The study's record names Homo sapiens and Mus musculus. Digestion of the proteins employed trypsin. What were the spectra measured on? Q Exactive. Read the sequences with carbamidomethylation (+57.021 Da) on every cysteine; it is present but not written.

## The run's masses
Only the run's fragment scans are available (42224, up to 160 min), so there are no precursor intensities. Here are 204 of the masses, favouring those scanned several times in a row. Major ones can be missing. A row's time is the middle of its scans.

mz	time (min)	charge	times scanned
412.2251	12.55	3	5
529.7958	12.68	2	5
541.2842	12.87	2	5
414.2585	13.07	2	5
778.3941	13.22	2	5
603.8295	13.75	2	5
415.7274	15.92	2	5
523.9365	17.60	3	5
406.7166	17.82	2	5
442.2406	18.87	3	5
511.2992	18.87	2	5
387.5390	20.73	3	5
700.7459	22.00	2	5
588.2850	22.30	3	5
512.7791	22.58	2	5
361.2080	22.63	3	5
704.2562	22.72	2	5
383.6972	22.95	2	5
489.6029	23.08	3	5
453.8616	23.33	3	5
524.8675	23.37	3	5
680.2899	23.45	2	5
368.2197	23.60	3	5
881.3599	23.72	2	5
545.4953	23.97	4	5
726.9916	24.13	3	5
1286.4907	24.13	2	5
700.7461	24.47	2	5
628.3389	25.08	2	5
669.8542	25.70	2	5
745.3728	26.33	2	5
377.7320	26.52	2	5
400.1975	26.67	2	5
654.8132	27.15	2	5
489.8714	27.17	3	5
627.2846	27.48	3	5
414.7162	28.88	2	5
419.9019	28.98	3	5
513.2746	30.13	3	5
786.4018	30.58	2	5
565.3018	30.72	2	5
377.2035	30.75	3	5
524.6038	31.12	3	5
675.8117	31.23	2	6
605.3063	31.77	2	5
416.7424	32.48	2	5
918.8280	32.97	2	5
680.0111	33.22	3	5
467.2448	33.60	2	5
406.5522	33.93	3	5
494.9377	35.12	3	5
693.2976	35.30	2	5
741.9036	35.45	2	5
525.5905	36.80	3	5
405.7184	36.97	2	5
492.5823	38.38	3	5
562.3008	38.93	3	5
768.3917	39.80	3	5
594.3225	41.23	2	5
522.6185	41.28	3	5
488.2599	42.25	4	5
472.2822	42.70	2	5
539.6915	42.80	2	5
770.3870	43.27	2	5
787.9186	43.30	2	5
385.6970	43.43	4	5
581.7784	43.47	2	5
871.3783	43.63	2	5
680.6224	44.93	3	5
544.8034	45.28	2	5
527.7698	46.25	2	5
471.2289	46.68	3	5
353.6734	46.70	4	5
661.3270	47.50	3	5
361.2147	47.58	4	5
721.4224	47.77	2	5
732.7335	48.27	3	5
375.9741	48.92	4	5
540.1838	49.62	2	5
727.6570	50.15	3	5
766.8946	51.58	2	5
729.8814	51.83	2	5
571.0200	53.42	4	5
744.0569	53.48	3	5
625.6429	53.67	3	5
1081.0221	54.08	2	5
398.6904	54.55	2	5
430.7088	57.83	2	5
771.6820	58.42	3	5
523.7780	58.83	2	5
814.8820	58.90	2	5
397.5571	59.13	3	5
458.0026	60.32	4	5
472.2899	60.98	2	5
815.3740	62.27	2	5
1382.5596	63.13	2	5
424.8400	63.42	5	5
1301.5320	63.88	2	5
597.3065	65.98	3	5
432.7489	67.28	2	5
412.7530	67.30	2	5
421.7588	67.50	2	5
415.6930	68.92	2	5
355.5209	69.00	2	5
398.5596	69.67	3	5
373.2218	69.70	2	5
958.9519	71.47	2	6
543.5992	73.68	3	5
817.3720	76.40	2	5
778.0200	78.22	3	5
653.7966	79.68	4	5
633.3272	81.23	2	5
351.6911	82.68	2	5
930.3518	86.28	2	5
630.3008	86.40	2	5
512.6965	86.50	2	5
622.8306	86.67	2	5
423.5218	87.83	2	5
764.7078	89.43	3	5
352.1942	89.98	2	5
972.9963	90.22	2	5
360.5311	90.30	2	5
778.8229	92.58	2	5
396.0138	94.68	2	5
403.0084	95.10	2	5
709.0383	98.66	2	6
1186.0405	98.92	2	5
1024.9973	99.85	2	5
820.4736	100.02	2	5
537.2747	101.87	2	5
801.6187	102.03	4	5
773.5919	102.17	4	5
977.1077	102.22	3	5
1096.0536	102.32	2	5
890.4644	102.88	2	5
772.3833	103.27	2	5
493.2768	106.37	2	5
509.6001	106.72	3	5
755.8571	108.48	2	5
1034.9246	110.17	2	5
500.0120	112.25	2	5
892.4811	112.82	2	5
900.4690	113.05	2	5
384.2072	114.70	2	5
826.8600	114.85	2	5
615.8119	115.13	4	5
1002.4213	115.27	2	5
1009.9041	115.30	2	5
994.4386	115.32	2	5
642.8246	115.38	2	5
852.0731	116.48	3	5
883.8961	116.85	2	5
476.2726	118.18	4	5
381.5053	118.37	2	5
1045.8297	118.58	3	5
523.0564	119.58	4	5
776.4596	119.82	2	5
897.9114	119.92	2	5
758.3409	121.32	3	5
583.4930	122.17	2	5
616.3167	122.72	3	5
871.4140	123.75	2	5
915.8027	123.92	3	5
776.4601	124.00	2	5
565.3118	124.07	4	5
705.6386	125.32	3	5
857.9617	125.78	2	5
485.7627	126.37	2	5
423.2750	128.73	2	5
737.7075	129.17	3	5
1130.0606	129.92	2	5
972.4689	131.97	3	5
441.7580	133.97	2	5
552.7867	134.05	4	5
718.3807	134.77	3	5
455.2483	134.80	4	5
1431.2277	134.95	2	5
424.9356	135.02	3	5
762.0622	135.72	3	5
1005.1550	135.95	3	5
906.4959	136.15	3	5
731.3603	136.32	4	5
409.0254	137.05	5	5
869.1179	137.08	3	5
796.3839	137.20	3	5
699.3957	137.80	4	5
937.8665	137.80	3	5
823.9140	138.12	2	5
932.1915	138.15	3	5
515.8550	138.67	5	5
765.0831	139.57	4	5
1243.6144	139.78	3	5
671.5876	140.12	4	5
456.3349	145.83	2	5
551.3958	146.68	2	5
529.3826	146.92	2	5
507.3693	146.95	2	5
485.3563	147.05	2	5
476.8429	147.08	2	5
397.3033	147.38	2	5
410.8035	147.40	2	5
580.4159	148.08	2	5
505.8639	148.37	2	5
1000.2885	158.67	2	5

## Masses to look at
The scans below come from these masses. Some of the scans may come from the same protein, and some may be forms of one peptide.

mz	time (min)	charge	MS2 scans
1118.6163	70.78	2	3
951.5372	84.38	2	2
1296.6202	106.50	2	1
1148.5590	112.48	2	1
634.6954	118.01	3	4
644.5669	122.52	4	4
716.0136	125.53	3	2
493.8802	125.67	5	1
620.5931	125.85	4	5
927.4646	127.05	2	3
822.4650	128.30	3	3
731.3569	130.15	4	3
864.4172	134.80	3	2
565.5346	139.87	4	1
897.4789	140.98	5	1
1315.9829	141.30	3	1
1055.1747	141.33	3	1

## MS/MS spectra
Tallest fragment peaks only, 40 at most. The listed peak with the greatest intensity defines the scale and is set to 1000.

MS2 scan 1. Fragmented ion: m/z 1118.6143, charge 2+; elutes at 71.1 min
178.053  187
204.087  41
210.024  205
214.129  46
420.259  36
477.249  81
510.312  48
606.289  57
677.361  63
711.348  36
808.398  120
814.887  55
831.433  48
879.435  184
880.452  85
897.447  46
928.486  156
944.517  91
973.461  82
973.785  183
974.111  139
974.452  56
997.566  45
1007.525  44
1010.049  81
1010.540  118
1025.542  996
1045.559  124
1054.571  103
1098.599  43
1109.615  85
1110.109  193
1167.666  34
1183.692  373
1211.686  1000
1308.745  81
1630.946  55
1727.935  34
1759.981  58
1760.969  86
Peptide matches:
- GRPKAPQVYTIPPPKEQMAK (98%)
From: Ig gamma-1 chain C region secreted form (Ighg1, P01868, Mus musculus)
Explained peaks:
mz,ion
477.249,y4
606.289,y5
831.433,y7
928.486,y8
1025.542,y9
214.129,b2
510.312,b5
997.566,b9
1098.599,b10
1211.686,b11
1308.745,b12
1630.946,b15
1759.981,b16
944.517,b17++
1010.049,b18++
1045.559,b19++
1007.525,y9-H2O
1183.692,a11
1109.615,p-H2O++
1110.109,p-NH3++
420.259,internal-PPPK
677.361,internal-PPPKEQ
711.348,internal-PPKEQM
1760.969,b16 isotope

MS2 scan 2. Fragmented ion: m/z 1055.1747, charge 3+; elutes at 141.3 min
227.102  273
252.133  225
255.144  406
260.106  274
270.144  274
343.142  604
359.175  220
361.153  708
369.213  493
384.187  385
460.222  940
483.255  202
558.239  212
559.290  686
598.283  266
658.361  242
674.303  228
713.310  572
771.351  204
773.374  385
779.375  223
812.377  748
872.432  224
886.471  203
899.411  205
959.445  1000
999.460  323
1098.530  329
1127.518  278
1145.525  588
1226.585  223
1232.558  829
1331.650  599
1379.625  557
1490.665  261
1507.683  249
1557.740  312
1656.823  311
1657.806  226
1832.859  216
Peptide matches:
- VTCVVVDISKDDPEVQFSWFVDDVEVH (99%)
From: Ig gamma-1 chain C region secreted form (Ighg1, P01868, Mus musculus)
Explained peaks:
mz,ion
255.144,y2
384.187,y3
483.255,y4
598.283,y5
713.310,y6
812.377,y7
959.445,y8
1145.525,y9
1232.558,y10
1379.625,y11
1507.683,y12
1832.859,y15
361.153,b3
460.222,b4
559.290,b5
658.361,b6
886.471,b8
1331.650,b12
1557.740,b14
779.375,b14++
1656.823,b15
1127.518,y9-H2O
1490.665,y12-NH3
343.142,b3-H2O
227.102,internal-PE
260.106,internal-CV
359.175,internal-CVV

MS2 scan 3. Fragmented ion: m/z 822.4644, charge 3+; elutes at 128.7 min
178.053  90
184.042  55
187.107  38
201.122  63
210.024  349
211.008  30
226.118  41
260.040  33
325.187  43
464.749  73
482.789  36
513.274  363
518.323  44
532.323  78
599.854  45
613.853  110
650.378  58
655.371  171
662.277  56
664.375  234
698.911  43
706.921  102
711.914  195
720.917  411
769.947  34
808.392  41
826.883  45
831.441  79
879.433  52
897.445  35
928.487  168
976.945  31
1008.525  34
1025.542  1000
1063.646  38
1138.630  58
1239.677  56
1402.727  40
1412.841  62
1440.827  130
Against scan 1, this peptide measures about 229.16 Da heavier. The peaks in common include scan 1's y7, y8 and y9. Shifted by that mass: scan 1's b11 to 1440.827 (b13 here).
Peptide matches:
- TKGRPKAPQVYTIPPPKEQMAK (90%)
From: Ig gamma-1 chain C region secreted form (Ighg1, P01868, Mus musculus)
Explained peaks:
mz,ion
831.441,y7
928.487,y8
464.749,y8++
1025.542,y9
513.274,y9++
1138.630,y10
1239.677,y11
1402.727,y12
482.789,b9++
1063.646,b10
532.323,b10++
613.853,b11++
664.375,b12++
1440.827,b13
720.917,b13++
201.122,y2-NH3
1008.525,y9-NH3
655.371,b12-H2O++
711.914,b13-H2O++
1412.841,a13
226.118,internal-PQ
325.187,internal-PQV

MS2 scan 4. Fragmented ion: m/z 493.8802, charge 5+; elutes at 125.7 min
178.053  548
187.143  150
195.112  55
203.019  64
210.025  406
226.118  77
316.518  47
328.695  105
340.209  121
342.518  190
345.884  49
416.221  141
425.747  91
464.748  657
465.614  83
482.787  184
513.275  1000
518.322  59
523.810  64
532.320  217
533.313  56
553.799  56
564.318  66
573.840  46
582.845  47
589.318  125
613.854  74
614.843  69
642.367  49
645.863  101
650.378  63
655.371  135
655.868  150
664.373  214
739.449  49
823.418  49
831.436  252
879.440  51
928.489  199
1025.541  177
The same neutral mass as scan 3, at another charge, but 3 min earlier. Shared peaks include that scan's b10++, b11++, b12++, y7, y8, y8++, y9 and y9++.
Peptide matches:
- TKGRPKAPQVYTIPPPKEQMAK (90%)
From: Ig gamma-1 chain C region secreted form (Ighg1, P01868, Mus musculus)
Explained peaks:
mz,ion
831.436,y7
416.221,y7++
928.489,y8
464.748,y8++
1025.541,y9
513.275,y9++
342.518,y9+++
739.449,b7
482.787,b9++
532.320,b10++
613.854,b11++
664.373,b12++
523.810,b10-NH3++
655.371,b12-H2O++
655.868,b12-NH3++
195.112,internal-PP
226.118,internal-PQ

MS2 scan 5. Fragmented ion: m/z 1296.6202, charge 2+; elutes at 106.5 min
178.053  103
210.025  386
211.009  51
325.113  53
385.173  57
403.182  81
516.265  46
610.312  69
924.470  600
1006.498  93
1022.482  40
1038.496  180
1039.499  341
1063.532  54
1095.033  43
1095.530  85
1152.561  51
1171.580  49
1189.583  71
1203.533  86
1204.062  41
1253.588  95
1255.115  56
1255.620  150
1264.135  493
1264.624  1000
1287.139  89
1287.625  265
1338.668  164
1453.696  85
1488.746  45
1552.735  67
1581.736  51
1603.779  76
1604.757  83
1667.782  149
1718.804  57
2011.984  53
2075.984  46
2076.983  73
Peptide matches:
- SVSELPIM(+15.99)HQDWLN(+0.98)GKEFKCR picked at isotope +1 (80%)
From: Ig gamma-1 chain C region secreted form (Ighg1, P01868, Mus musculus), if the peptide is right
Explained peaks:
mz,ion
610.312,y4
924.470,y7
1039.499,y8
1152.561,y9
1338.668,y10
1453.696,y11
1581.736,y12
1718.804,y13
2075.984,y16
1038.496,y16++
1095.033,y17++
403.182,b4
516.265,b5
1253.588,b11
1552.735,b13
1667.782,b14
1022.482,y8-NH3
2011.984,y16-CH4SO
1006.498,y16-CH4SO++
385.173,b4-H2O
1189.583,b11-CH4SO
1488.746,b13-CH4SO
1603.779,b14-CH4SO
1287.139,p-H2O++
1287.625,p-NH3++
1095.530,y17++ isotope
2076.983,y16 isotope

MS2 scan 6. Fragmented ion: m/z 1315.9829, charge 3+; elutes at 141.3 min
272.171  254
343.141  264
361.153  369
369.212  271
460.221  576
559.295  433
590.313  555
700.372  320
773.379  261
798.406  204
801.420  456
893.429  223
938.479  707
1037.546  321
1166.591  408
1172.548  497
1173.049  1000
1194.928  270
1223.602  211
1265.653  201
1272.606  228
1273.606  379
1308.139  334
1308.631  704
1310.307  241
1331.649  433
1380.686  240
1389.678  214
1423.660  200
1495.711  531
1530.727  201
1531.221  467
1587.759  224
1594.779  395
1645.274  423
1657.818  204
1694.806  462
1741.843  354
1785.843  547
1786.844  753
Compared with scan 2, this peptide measures about 782.42 Da heavier. The peaks in common include that scan's b3, b4, b5 and b12. Shifted by that mass: scan 2's y2 to 1037.546 (y9 here), y3 to 1166.591 (y10 here), y4 to 1265.653 (y11 here), y5 to 1380.686 (y12 here), y6 to 1495.711 (y13 here).
Peptide matches:
- VTCVVVDISKDDPEVQFSWFVDDVEVHTAQTQPR (90%)
From: Ig gamma-1 chain C region secreted form (Ighg1, P01868, Mus musculus)
Explained peaks:
mz,ion
272.171,y2
700.372,y6
801.420,y7
938.479,y8
1037.546,y9
1166.591,y10
1265.653,y11
1380.686,y12
1495.711,y13
1594.779,y14
1741.843,y15
1308.139,y22++
1530.727,y26++
361.153,b3
460.221,b4
559.295,b5
773.379,b7
1331.649,b12
343.141,b3-H2O
1308.631,y22++ isotope
1531.221,y26++ isotope

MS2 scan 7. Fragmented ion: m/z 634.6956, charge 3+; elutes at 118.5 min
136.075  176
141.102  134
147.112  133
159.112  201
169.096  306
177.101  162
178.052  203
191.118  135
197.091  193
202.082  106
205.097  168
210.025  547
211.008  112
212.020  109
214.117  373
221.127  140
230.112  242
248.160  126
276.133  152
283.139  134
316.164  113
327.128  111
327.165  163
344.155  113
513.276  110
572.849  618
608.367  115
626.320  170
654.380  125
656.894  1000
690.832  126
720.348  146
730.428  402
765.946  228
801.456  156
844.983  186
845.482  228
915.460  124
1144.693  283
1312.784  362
Peptide matches:
- VNSAAFPAPIEKTISKTK (99%)
From: Ig gamma-1 chain C region secreted form (Ighg1, P01868, Mus musculus)
Explained peaks:
mz,ion
147.112,y1
248.160,y2
1144.693,y10
572.849,y10++
608.367,y11++
1312.784,y12
656.894,y12++
730.428,y13++
765.946,y14++
801.456,y15++
844.983,y16++
214.117,b2
197.091,b2-NH3
283.139,b3-H2O
141.102,internal-PA-CO
169.096,internal-PA
202.082,internal-NS
230.112,internal-SAA
316.164,internal-AFP
344.155,internal-NSAA
845.482,y16++ isotope

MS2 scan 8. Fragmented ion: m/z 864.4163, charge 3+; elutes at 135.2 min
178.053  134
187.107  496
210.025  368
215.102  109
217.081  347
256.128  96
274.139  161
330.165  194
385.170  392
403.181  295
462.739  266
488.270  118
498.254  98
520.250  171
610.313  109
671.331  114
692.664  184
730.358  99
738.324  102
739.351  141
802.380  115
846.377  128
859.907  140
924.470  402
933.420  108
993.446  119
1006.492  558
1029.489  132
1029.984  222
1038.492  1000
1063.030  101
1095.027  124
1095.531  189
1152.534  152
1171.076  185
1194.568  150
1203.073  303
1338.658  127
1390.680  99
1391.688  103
Peptide matches:
- SVSELPIM(+15.99)HQDWLN(+0.98)GKEFKCR (99%)
From: Ig gamma-1 chain C region secreted form (Ighg1, P01868, Mus musculus)
Explained peaks:
mz,ion
610.313,y4
739.351,y5
924.470,y7
462.739,y7++
520.250,y8++
1338.658,y10
859.907,y13++
933.420,y14++
1038.492,y16++
1095.027,y17++
1203.073,y19++
802.380,y19+++
187.107,b2
274.139,b3
403.181,b4
1006.492,y16-CH4SO++
1029.489,y16-H2O++
1029.984,y16-NH3++
1063.030,y17-CH4SO++
1171.076,y19-CH4SO++
1194.568,y19-NH3++
256.128,b3-H2O
385.170,b4-H2O
498.254,b5-H2O
217.081,internal-SE
330.165,internal-SEL
738.324,internal-PIM(+15.99)HQD
1095.531,y17++ isotope

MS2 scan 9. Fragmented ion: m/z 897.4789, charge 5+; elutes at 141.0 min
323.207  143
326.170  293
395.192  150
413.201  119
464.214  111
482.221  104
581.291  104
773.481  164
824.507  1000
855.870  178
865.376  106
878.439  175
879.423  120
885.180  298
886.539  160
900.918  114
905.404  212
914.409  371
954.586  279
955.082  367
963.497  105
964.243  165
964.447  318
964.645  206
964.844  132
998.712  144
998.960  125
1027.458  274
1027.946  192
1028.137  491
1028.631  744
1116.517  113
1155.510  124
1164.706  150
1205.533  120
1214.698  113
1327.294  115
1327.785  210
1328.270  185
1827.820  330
Peptide matches:
- IVPR(+14.02)DCGCKPCICTVPEVSSVFIFPPKPKDVLTITLTPK (15%)
- IVPRDCGCK(+14.02)PCICTVPEVSSVFIFPPKPKDVLTITLTPK (10%)
- IVPRD(+14.02)CGCKPCICTVPEVSSVFIFPPKPKDVLTITLTPK (5%)
From: Ig gamma-1 chain C region secreted form (Ighg1, P01868, Mus musculus), if the peptide is right
Explained peaks for the leading candidate:
mz,ion
773.481,y7
824.507,y15++
954.586,y17++
885.180,y24+++
964.447,b16++
323.207,internal-PPK
326.170,internal-VPE
413.201,internal-PEVS
955.082,y17++ isotope

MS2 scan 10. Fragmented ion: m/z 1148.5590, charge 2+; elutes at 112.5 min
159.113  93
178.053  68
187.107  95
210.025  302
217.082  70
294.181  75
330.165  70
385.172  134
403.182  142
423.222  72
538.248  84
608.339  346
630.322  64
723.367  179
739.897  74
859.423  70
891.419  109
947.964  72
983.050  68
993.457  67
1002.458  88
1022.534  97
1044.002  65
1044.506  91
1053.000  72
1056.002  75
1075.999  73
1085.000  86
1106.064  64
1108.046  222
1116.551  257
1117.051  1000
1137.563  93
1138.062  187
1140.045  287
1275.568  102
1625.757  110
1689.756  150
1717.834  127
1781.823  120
Peptide matches:
- SVSELPIM(+15.99)HQDWLNGKEFK, carrying a sodium ion in place of a proton (+21.982 Da) at an undetermined site (40%)
From: Ig gamma-1 chain C region secreted form (Ighg1, P01868, Mus musculus), if the peptide is right
Explained peaks:
mz,ion
294.181,y2
423.222,y3
608.339,y5
187.107,b2
403.182,b4
1275.568,b11
385.172,b4-H2O
993.457,b17-NH3++
159.113,a2
1116.551,p-CH4SO++
1140.045,p-NH3++
330.165,internal-SEL

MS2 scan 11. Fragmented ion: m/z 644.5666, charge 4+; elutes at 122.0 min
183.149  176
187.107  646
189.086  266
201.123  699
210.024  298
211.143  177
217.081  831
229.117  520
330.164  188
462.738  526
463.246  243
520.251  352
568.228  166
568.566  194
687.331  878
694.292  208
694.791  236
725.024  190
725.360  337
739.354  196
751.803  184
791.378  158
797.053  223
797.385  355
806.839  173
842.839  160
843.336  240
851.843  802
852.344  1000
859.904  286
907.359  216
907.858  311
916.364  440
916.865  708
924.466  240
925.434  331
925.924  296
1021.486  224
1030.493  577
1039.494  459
Against scan 8, the neutral mass is about 15.99 Da lighter. The peaks in common include that scan's b2, y5, y7, y7++, y8++ and y13++. Shifted by that mass, divided by the ion's charge: that scan's y16++ to 1030.493, y19+++ to 797.053.
Peptide matches:
- SVSELPIMHQDWLN(+0.98)GKEFKCR (99%)
From: Ig gamma-1 chain C region secreted form (Ighg1, P01868, Mus musculus)
Explained peaks:
mz,ion
463.246,y3
739.354,y5
924.466,y7
462.738,y7++
1039.494,y8
520.251,y8++
791.378,y12++
859.904,y13++
1030.493,y16++
687.331,y16+++
725.024,y17+++
797.053,y19+++
187.107,b2
1021.486,y8-H2O
330.164,internal-SEL
725.360,y17+++ isotope
797.385,y19+++ isotope

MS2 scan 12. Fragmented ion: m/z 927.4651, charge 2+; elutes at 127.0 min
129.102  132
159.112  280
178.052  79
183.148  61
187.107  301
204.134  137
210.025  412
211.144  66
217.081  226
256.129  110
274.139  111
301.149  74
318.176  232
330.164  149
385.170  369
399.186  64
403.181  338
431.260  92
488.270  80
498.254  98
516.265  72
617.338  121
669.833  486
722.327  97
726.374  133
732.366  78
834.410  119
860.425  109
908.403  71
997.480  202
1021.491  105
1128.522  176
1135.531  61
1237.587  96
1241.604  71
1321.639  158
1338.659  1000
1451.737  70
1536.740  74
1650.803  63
Compared with scan 11, this peptide measures about 721.32 Da lighter. Shared peaks include that scan's b2. Shifted by that mass, divided by the ion's charge: scan 11's y8 to 318.176 (y3 here), y16++ to 669.833 (y11++ here).
Peptide matches:
- SVSELPIMHQDWLNGK (99%)
From: Ig gamma-1 chain C region secreted form (Ighg1, P01868, Mus musculus)
Explained peaks:
mz,ion
204.134,y2
318.176,y3
431.260,y4
617.338,y5
732.366,y6
860.425,y7
997.480,y8
1128.522,y9
1241.604,y10
1338.659,y11
669.833,y11++
1451.737,y12
726.374,y12++
834.410,y14++
187.107,b2
274.139,b3
403.181,b4
516.265,b5
1237.587,b11
1536.740,b13
1650.803,b14
129.102,y1-H2O
301.149,y3-NH3
1321.639,y11-NH3
256.129,b3-H2O
385.170,b4-H2O
498.254,b5-H2O
159.112,a2
488.270,a5
183.148,internal-LP-CO
211.144,internal-LP
217.081,internal-SE
330.164,internal-SEL
722.327,internal-PIMHQD

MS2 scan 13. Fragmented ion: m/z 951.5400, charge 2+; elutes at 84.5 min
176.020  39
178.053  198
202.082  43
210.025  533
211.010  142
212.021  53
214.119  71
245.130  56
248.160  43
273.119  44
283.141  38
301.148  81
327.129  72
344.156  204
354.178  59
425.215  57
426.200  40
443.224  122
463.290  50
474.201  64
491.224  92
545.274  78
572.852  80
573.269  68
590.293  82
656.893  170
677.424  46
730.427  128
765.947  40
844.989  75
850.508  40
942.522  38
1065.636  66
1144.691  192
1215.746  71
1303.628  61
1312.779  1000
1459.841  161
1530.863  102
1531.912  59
The same neutral mass as scan 7, at another charge, but 34 min earlier. Shared peaks include scan 7's y2, y10, y10++, y12, y12++, y13++, y14++ and y16++.
Peptide matches:
- VNSAAFPAPIEKTISKTK (99%)
From: Ig gamma-1 chain C region secreted form (Ighg1, P01868, Mus musculus)
Explained peaks:
mz,ion
248.160,y2
463.290,y4
677.424,y6
1144.691,y10
572.852,y10++
1215.746,y11
1312.779,y12
656.893,y12++
1459.841,y13
730.427,y13++
1530.863,y14
765.947,y14++
844.989,y16++
214.119,b2
301.148,b3
443.224,b5
590.293,b6
283.141,b3-H2O
354.178,b4-H2O
425.215,b5-H2O
426.200,b5-NH3
573.269,b6-NH3
942.522,p-H2O++
202.082,internal-NS
245.130,internal-FP
273.119,internal-NSA
344.156,internal-NSAA

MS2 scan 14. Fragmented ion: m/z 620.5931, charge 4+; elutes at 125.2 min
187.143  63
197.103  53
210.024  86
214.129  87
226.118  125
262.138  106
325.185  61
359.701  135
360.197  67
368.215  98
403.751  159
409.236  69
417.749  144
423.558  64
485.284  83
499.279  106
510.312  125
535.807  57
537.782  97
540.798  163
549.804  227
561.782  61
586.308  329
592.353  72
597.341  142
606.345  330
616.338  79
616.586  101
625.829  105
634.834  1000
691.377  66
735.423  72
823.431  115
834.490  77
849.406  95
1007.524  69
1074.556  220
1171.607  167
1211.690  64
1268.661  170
Compared with scan 1, this peptide measures about 243.13 Da heavier. Recurring here: that scan's b2, b5 and b11. Moved by the same mass: that scan's y5 to 849.406 (y7 here), y7 to 1074.556 (y9 here), y8 to 1171.607 (y10 here), y9 to 1268.661 (y11 here).
Peptide matches:
- GRPKAPQVYTIPPPKEQMAKDK (99%)
From: Ig gamma-1 chain C region secreted form (Ighg1, P01868, Mus musculus)
Explained peaks:
mz,ion
262.138,y2
849.406,y7
1074.556,y9
537.782,y9++
1171.607,y10
586.308,y10++
1268.661,y11
634.834,y11++
423.558,y11+++
691.377,y12++
823.431,y14++
214.129,b2
510.312,b5
735.423,b7
368.215,b7++
834.490,b8
417.749,b8++
499.279,b9++
549.804,b10++
1211.690,b11
606.345,b11++
625.829,y11-H2O++
197.103,b2-NH3
359.701,b7-NH3++
409.236,b8-NH3++
540.798,b10-H2O++
597.341,b11-H2O++
616.338,p-NH3++++
226.118,internal-PQ
325.185,internal-PQV
616.586,p-NH3++++ isotope

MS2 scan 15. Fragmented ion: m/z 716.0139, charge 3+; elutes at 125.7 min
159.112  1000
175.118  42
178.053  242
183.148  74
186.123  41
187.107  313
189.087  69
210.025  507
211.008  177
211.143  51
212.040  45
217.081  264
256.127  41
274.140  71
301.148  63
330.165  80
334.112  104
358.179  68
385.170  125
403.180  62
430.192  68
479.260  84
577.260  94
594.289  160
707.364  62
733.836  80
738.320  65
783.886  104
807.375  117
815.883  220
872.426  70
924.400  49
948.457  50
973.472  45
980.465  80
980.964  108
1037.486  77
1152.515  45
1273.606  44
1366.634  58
Relative to scan 12, this peptide measures about 292.10 Da heavier. The peaks in common include that scan's b2, b3 and b4. Moved by the same mass, divided by the ion's charge: scan 12's y11++ to 815.883 (y13++ here), y12++ to 872.426 (y14++ here), y14++ to 980.465 (y16++ here).
Peptide matches:
- SVSELPIM(+15.99)HQDWLNGKEF (80%)
- SVSELPIMHQDW(+15.99)LNGKEF (5%)
From: Ig gamma-1 chain C region secreted form (Ighg1, P01868, Mus musculus)
Explained peaks for the leading candidate:
mz,ion
594.289,y5
707.364,y6
1273.606,y10
815.883,y13++
872.426,y14++
980.465,y16++
187.107,b2
274.140,b3
403.180,b4
577.260,y5-NH3
783.886,y13-CH4SO++
807.375,y13-NH3++
256.127,b3-H2O
385.170,b4-H2O
159.112,a2
183.148,internal-LP-CO
186.123,internal-GK
189.087,internal-SE-CO
211.143,internal-LP
217.081,internal-SE
330.165,internal-SEL
358.179,internal-PIM(+15.99)
738.320,internal-PIM(+15.99)HQD
980.964,y16++ isotope

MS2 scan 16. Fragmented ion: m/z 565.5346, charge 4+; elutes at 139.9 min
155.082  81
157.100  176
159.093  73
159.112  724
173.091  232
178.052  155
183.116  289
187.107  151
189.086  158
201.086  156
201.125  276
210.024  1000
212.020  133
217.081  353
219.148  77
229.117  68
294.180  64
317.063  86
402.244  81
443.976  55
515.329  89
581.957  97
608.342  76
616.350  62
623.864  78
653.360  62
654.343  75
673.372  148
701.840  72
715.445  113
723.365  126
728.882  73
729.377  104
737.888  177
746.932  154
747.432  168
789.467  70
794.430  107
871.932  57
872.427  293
Compared with scan 11, this peptide measures about 316.13 Da lighter. Shared peaks include that scan's b2. Shifted by that mass, divided by the ion's charge: scan 11's y7 to 608.342 (y5 here), y8 to 723.365 (y6 here), y13++ to 701.840 (y11++ here), y16++ to 872.427 (y14++ here), y16+++ to 581.957 (y14+++ here).
Peptide matches:
- SVSELPIMHQDWLN(+0.98)GKEFK (85%)
From: Ig gamma-1 chain C region secreted form (Ighg1, P01868, Mus musculus)
Explained peaks:
mz,ion
294.180,y2
608.342,y5
723.365,y6
701.840,y11++
872.427,y14++
581.957,y14+++
187.107,b2
159.112,a2
159.093,immonium W

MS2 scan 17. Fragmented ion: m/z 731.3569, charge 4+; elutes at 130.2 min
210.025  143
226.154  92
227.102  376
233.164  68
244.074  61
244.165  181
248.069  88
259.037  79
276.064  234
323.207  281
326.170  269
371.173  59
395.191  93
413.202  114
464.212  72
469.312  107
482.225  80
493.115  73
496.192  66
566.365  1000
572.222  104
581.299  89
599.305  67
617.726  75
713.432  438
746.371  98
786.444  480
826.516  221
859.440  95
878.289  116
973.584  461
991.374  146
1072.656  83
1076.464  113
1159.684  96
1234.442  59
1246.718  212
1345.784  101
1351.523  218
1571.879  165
Peptide matches:
- DCGCKPCICTVPEVSSVFIFPPKPK (99%)
From: Ig gamma-1 chain C region secreted form (Ighg1, P01868, Mus musculus)
Explained peaks:
mz,ion
244.165,y2
469.312,y4
566.365,y5
713.432,y6
826.516,y7
973.584,y8
1072.656,y9
1159.684,y10
1246.718,y11
1345.784,y12
1571.879,y14
786.444,y14++
276.064,b2
493.115,b4
878.289,b7
991.374,b8
496.192,b8++
1351.523,b11
226.154,y2-H2O
1234.442,b10-H2O
617.726,b10-H2O++
248.069,a2
227.102,internal-PE
323.207,internal-PPK
326.170,internal-VPE
371.173,internal-PCI
413.202,internal-PEVS
599.305,internal-PEVSSV

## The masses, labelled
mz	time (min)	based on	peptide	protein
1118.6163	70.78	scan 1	GRPKAPQVYTIPPPKEQMAK	Ighg1
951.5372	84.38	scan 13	VNSAAFPAPIEKTISKTK	Ighg1
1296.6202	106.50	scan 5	SVSELPIM(+15.99)HQDWLN(+0.98)GKEFKCR picked at isotope +1 (uncertain)	Ighg1, if the peptide is right
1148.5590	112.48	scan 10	SVSELPIM(+15.99)HQDWLNGKEFK with a sodium ion in place of a proton (+21.982 Da); the site is not settled (only a guess)	Ighg1, if the peptide is right
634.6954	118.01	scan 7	VNSAAFPAPIEKTISKTK	Ighg1
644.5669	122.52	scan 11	SVSELPIMHQDWLN(+0.98)GKEFKCR	Ighg1
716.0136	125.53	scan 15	SVSELPIM(+15.99)HQDWLNGKEF (site uncertain)	Ighg1
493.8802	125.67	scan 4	TKGRPKAPQVYTIPPPKEQMAK	Ighg1
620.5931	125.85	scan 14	GRPKAPQVYTIPPPKEQMAKDK	Ighg1
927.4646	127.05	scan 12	SVSELPIMHQDWLNGK	Ighg1
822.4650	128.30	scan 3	TKGRPKAPQVYTIPPPKEQMAK	Ighg1
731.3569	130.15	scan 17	DCGCKPCICTVPEVSSVFIFPPKPK	Ighg1
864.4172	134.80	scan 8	SVSELPIM(+15.99)HQDWLN(+0.98)GKEFKCR	Ighg1
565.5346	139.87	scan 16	SVSELPIMHQDWLN(+0.98)GKEFK	Ighg1
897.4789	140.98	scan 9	IVPR(+14.02)DCGCKPCICTVPEVSSVFIFPPKPKDVLTITLTPK (only a guess)	Ighg1, if the peptide is right
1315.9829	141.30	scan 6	VTCVVVDISKDDPEVQFSWFVDDVEVHTAQTQPR	Ighg1
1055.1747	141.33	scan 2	VTCVVVDISKDDPEVQFSWFVDDVEVH	Ighg1

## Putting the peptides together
- Scans 1, 2, 3, 4, 6, 7, 8, 11, 12, 13, 14, 15, 16 and 17: 11 peptides of Ig gamma-1 chain C region secreted form (Ighg1, P01868, Mus musculus). These scans cover residues 101-125, 136-169 and 179-239 of its 324 residues. Scans 5, 9 and 10 may belong here too.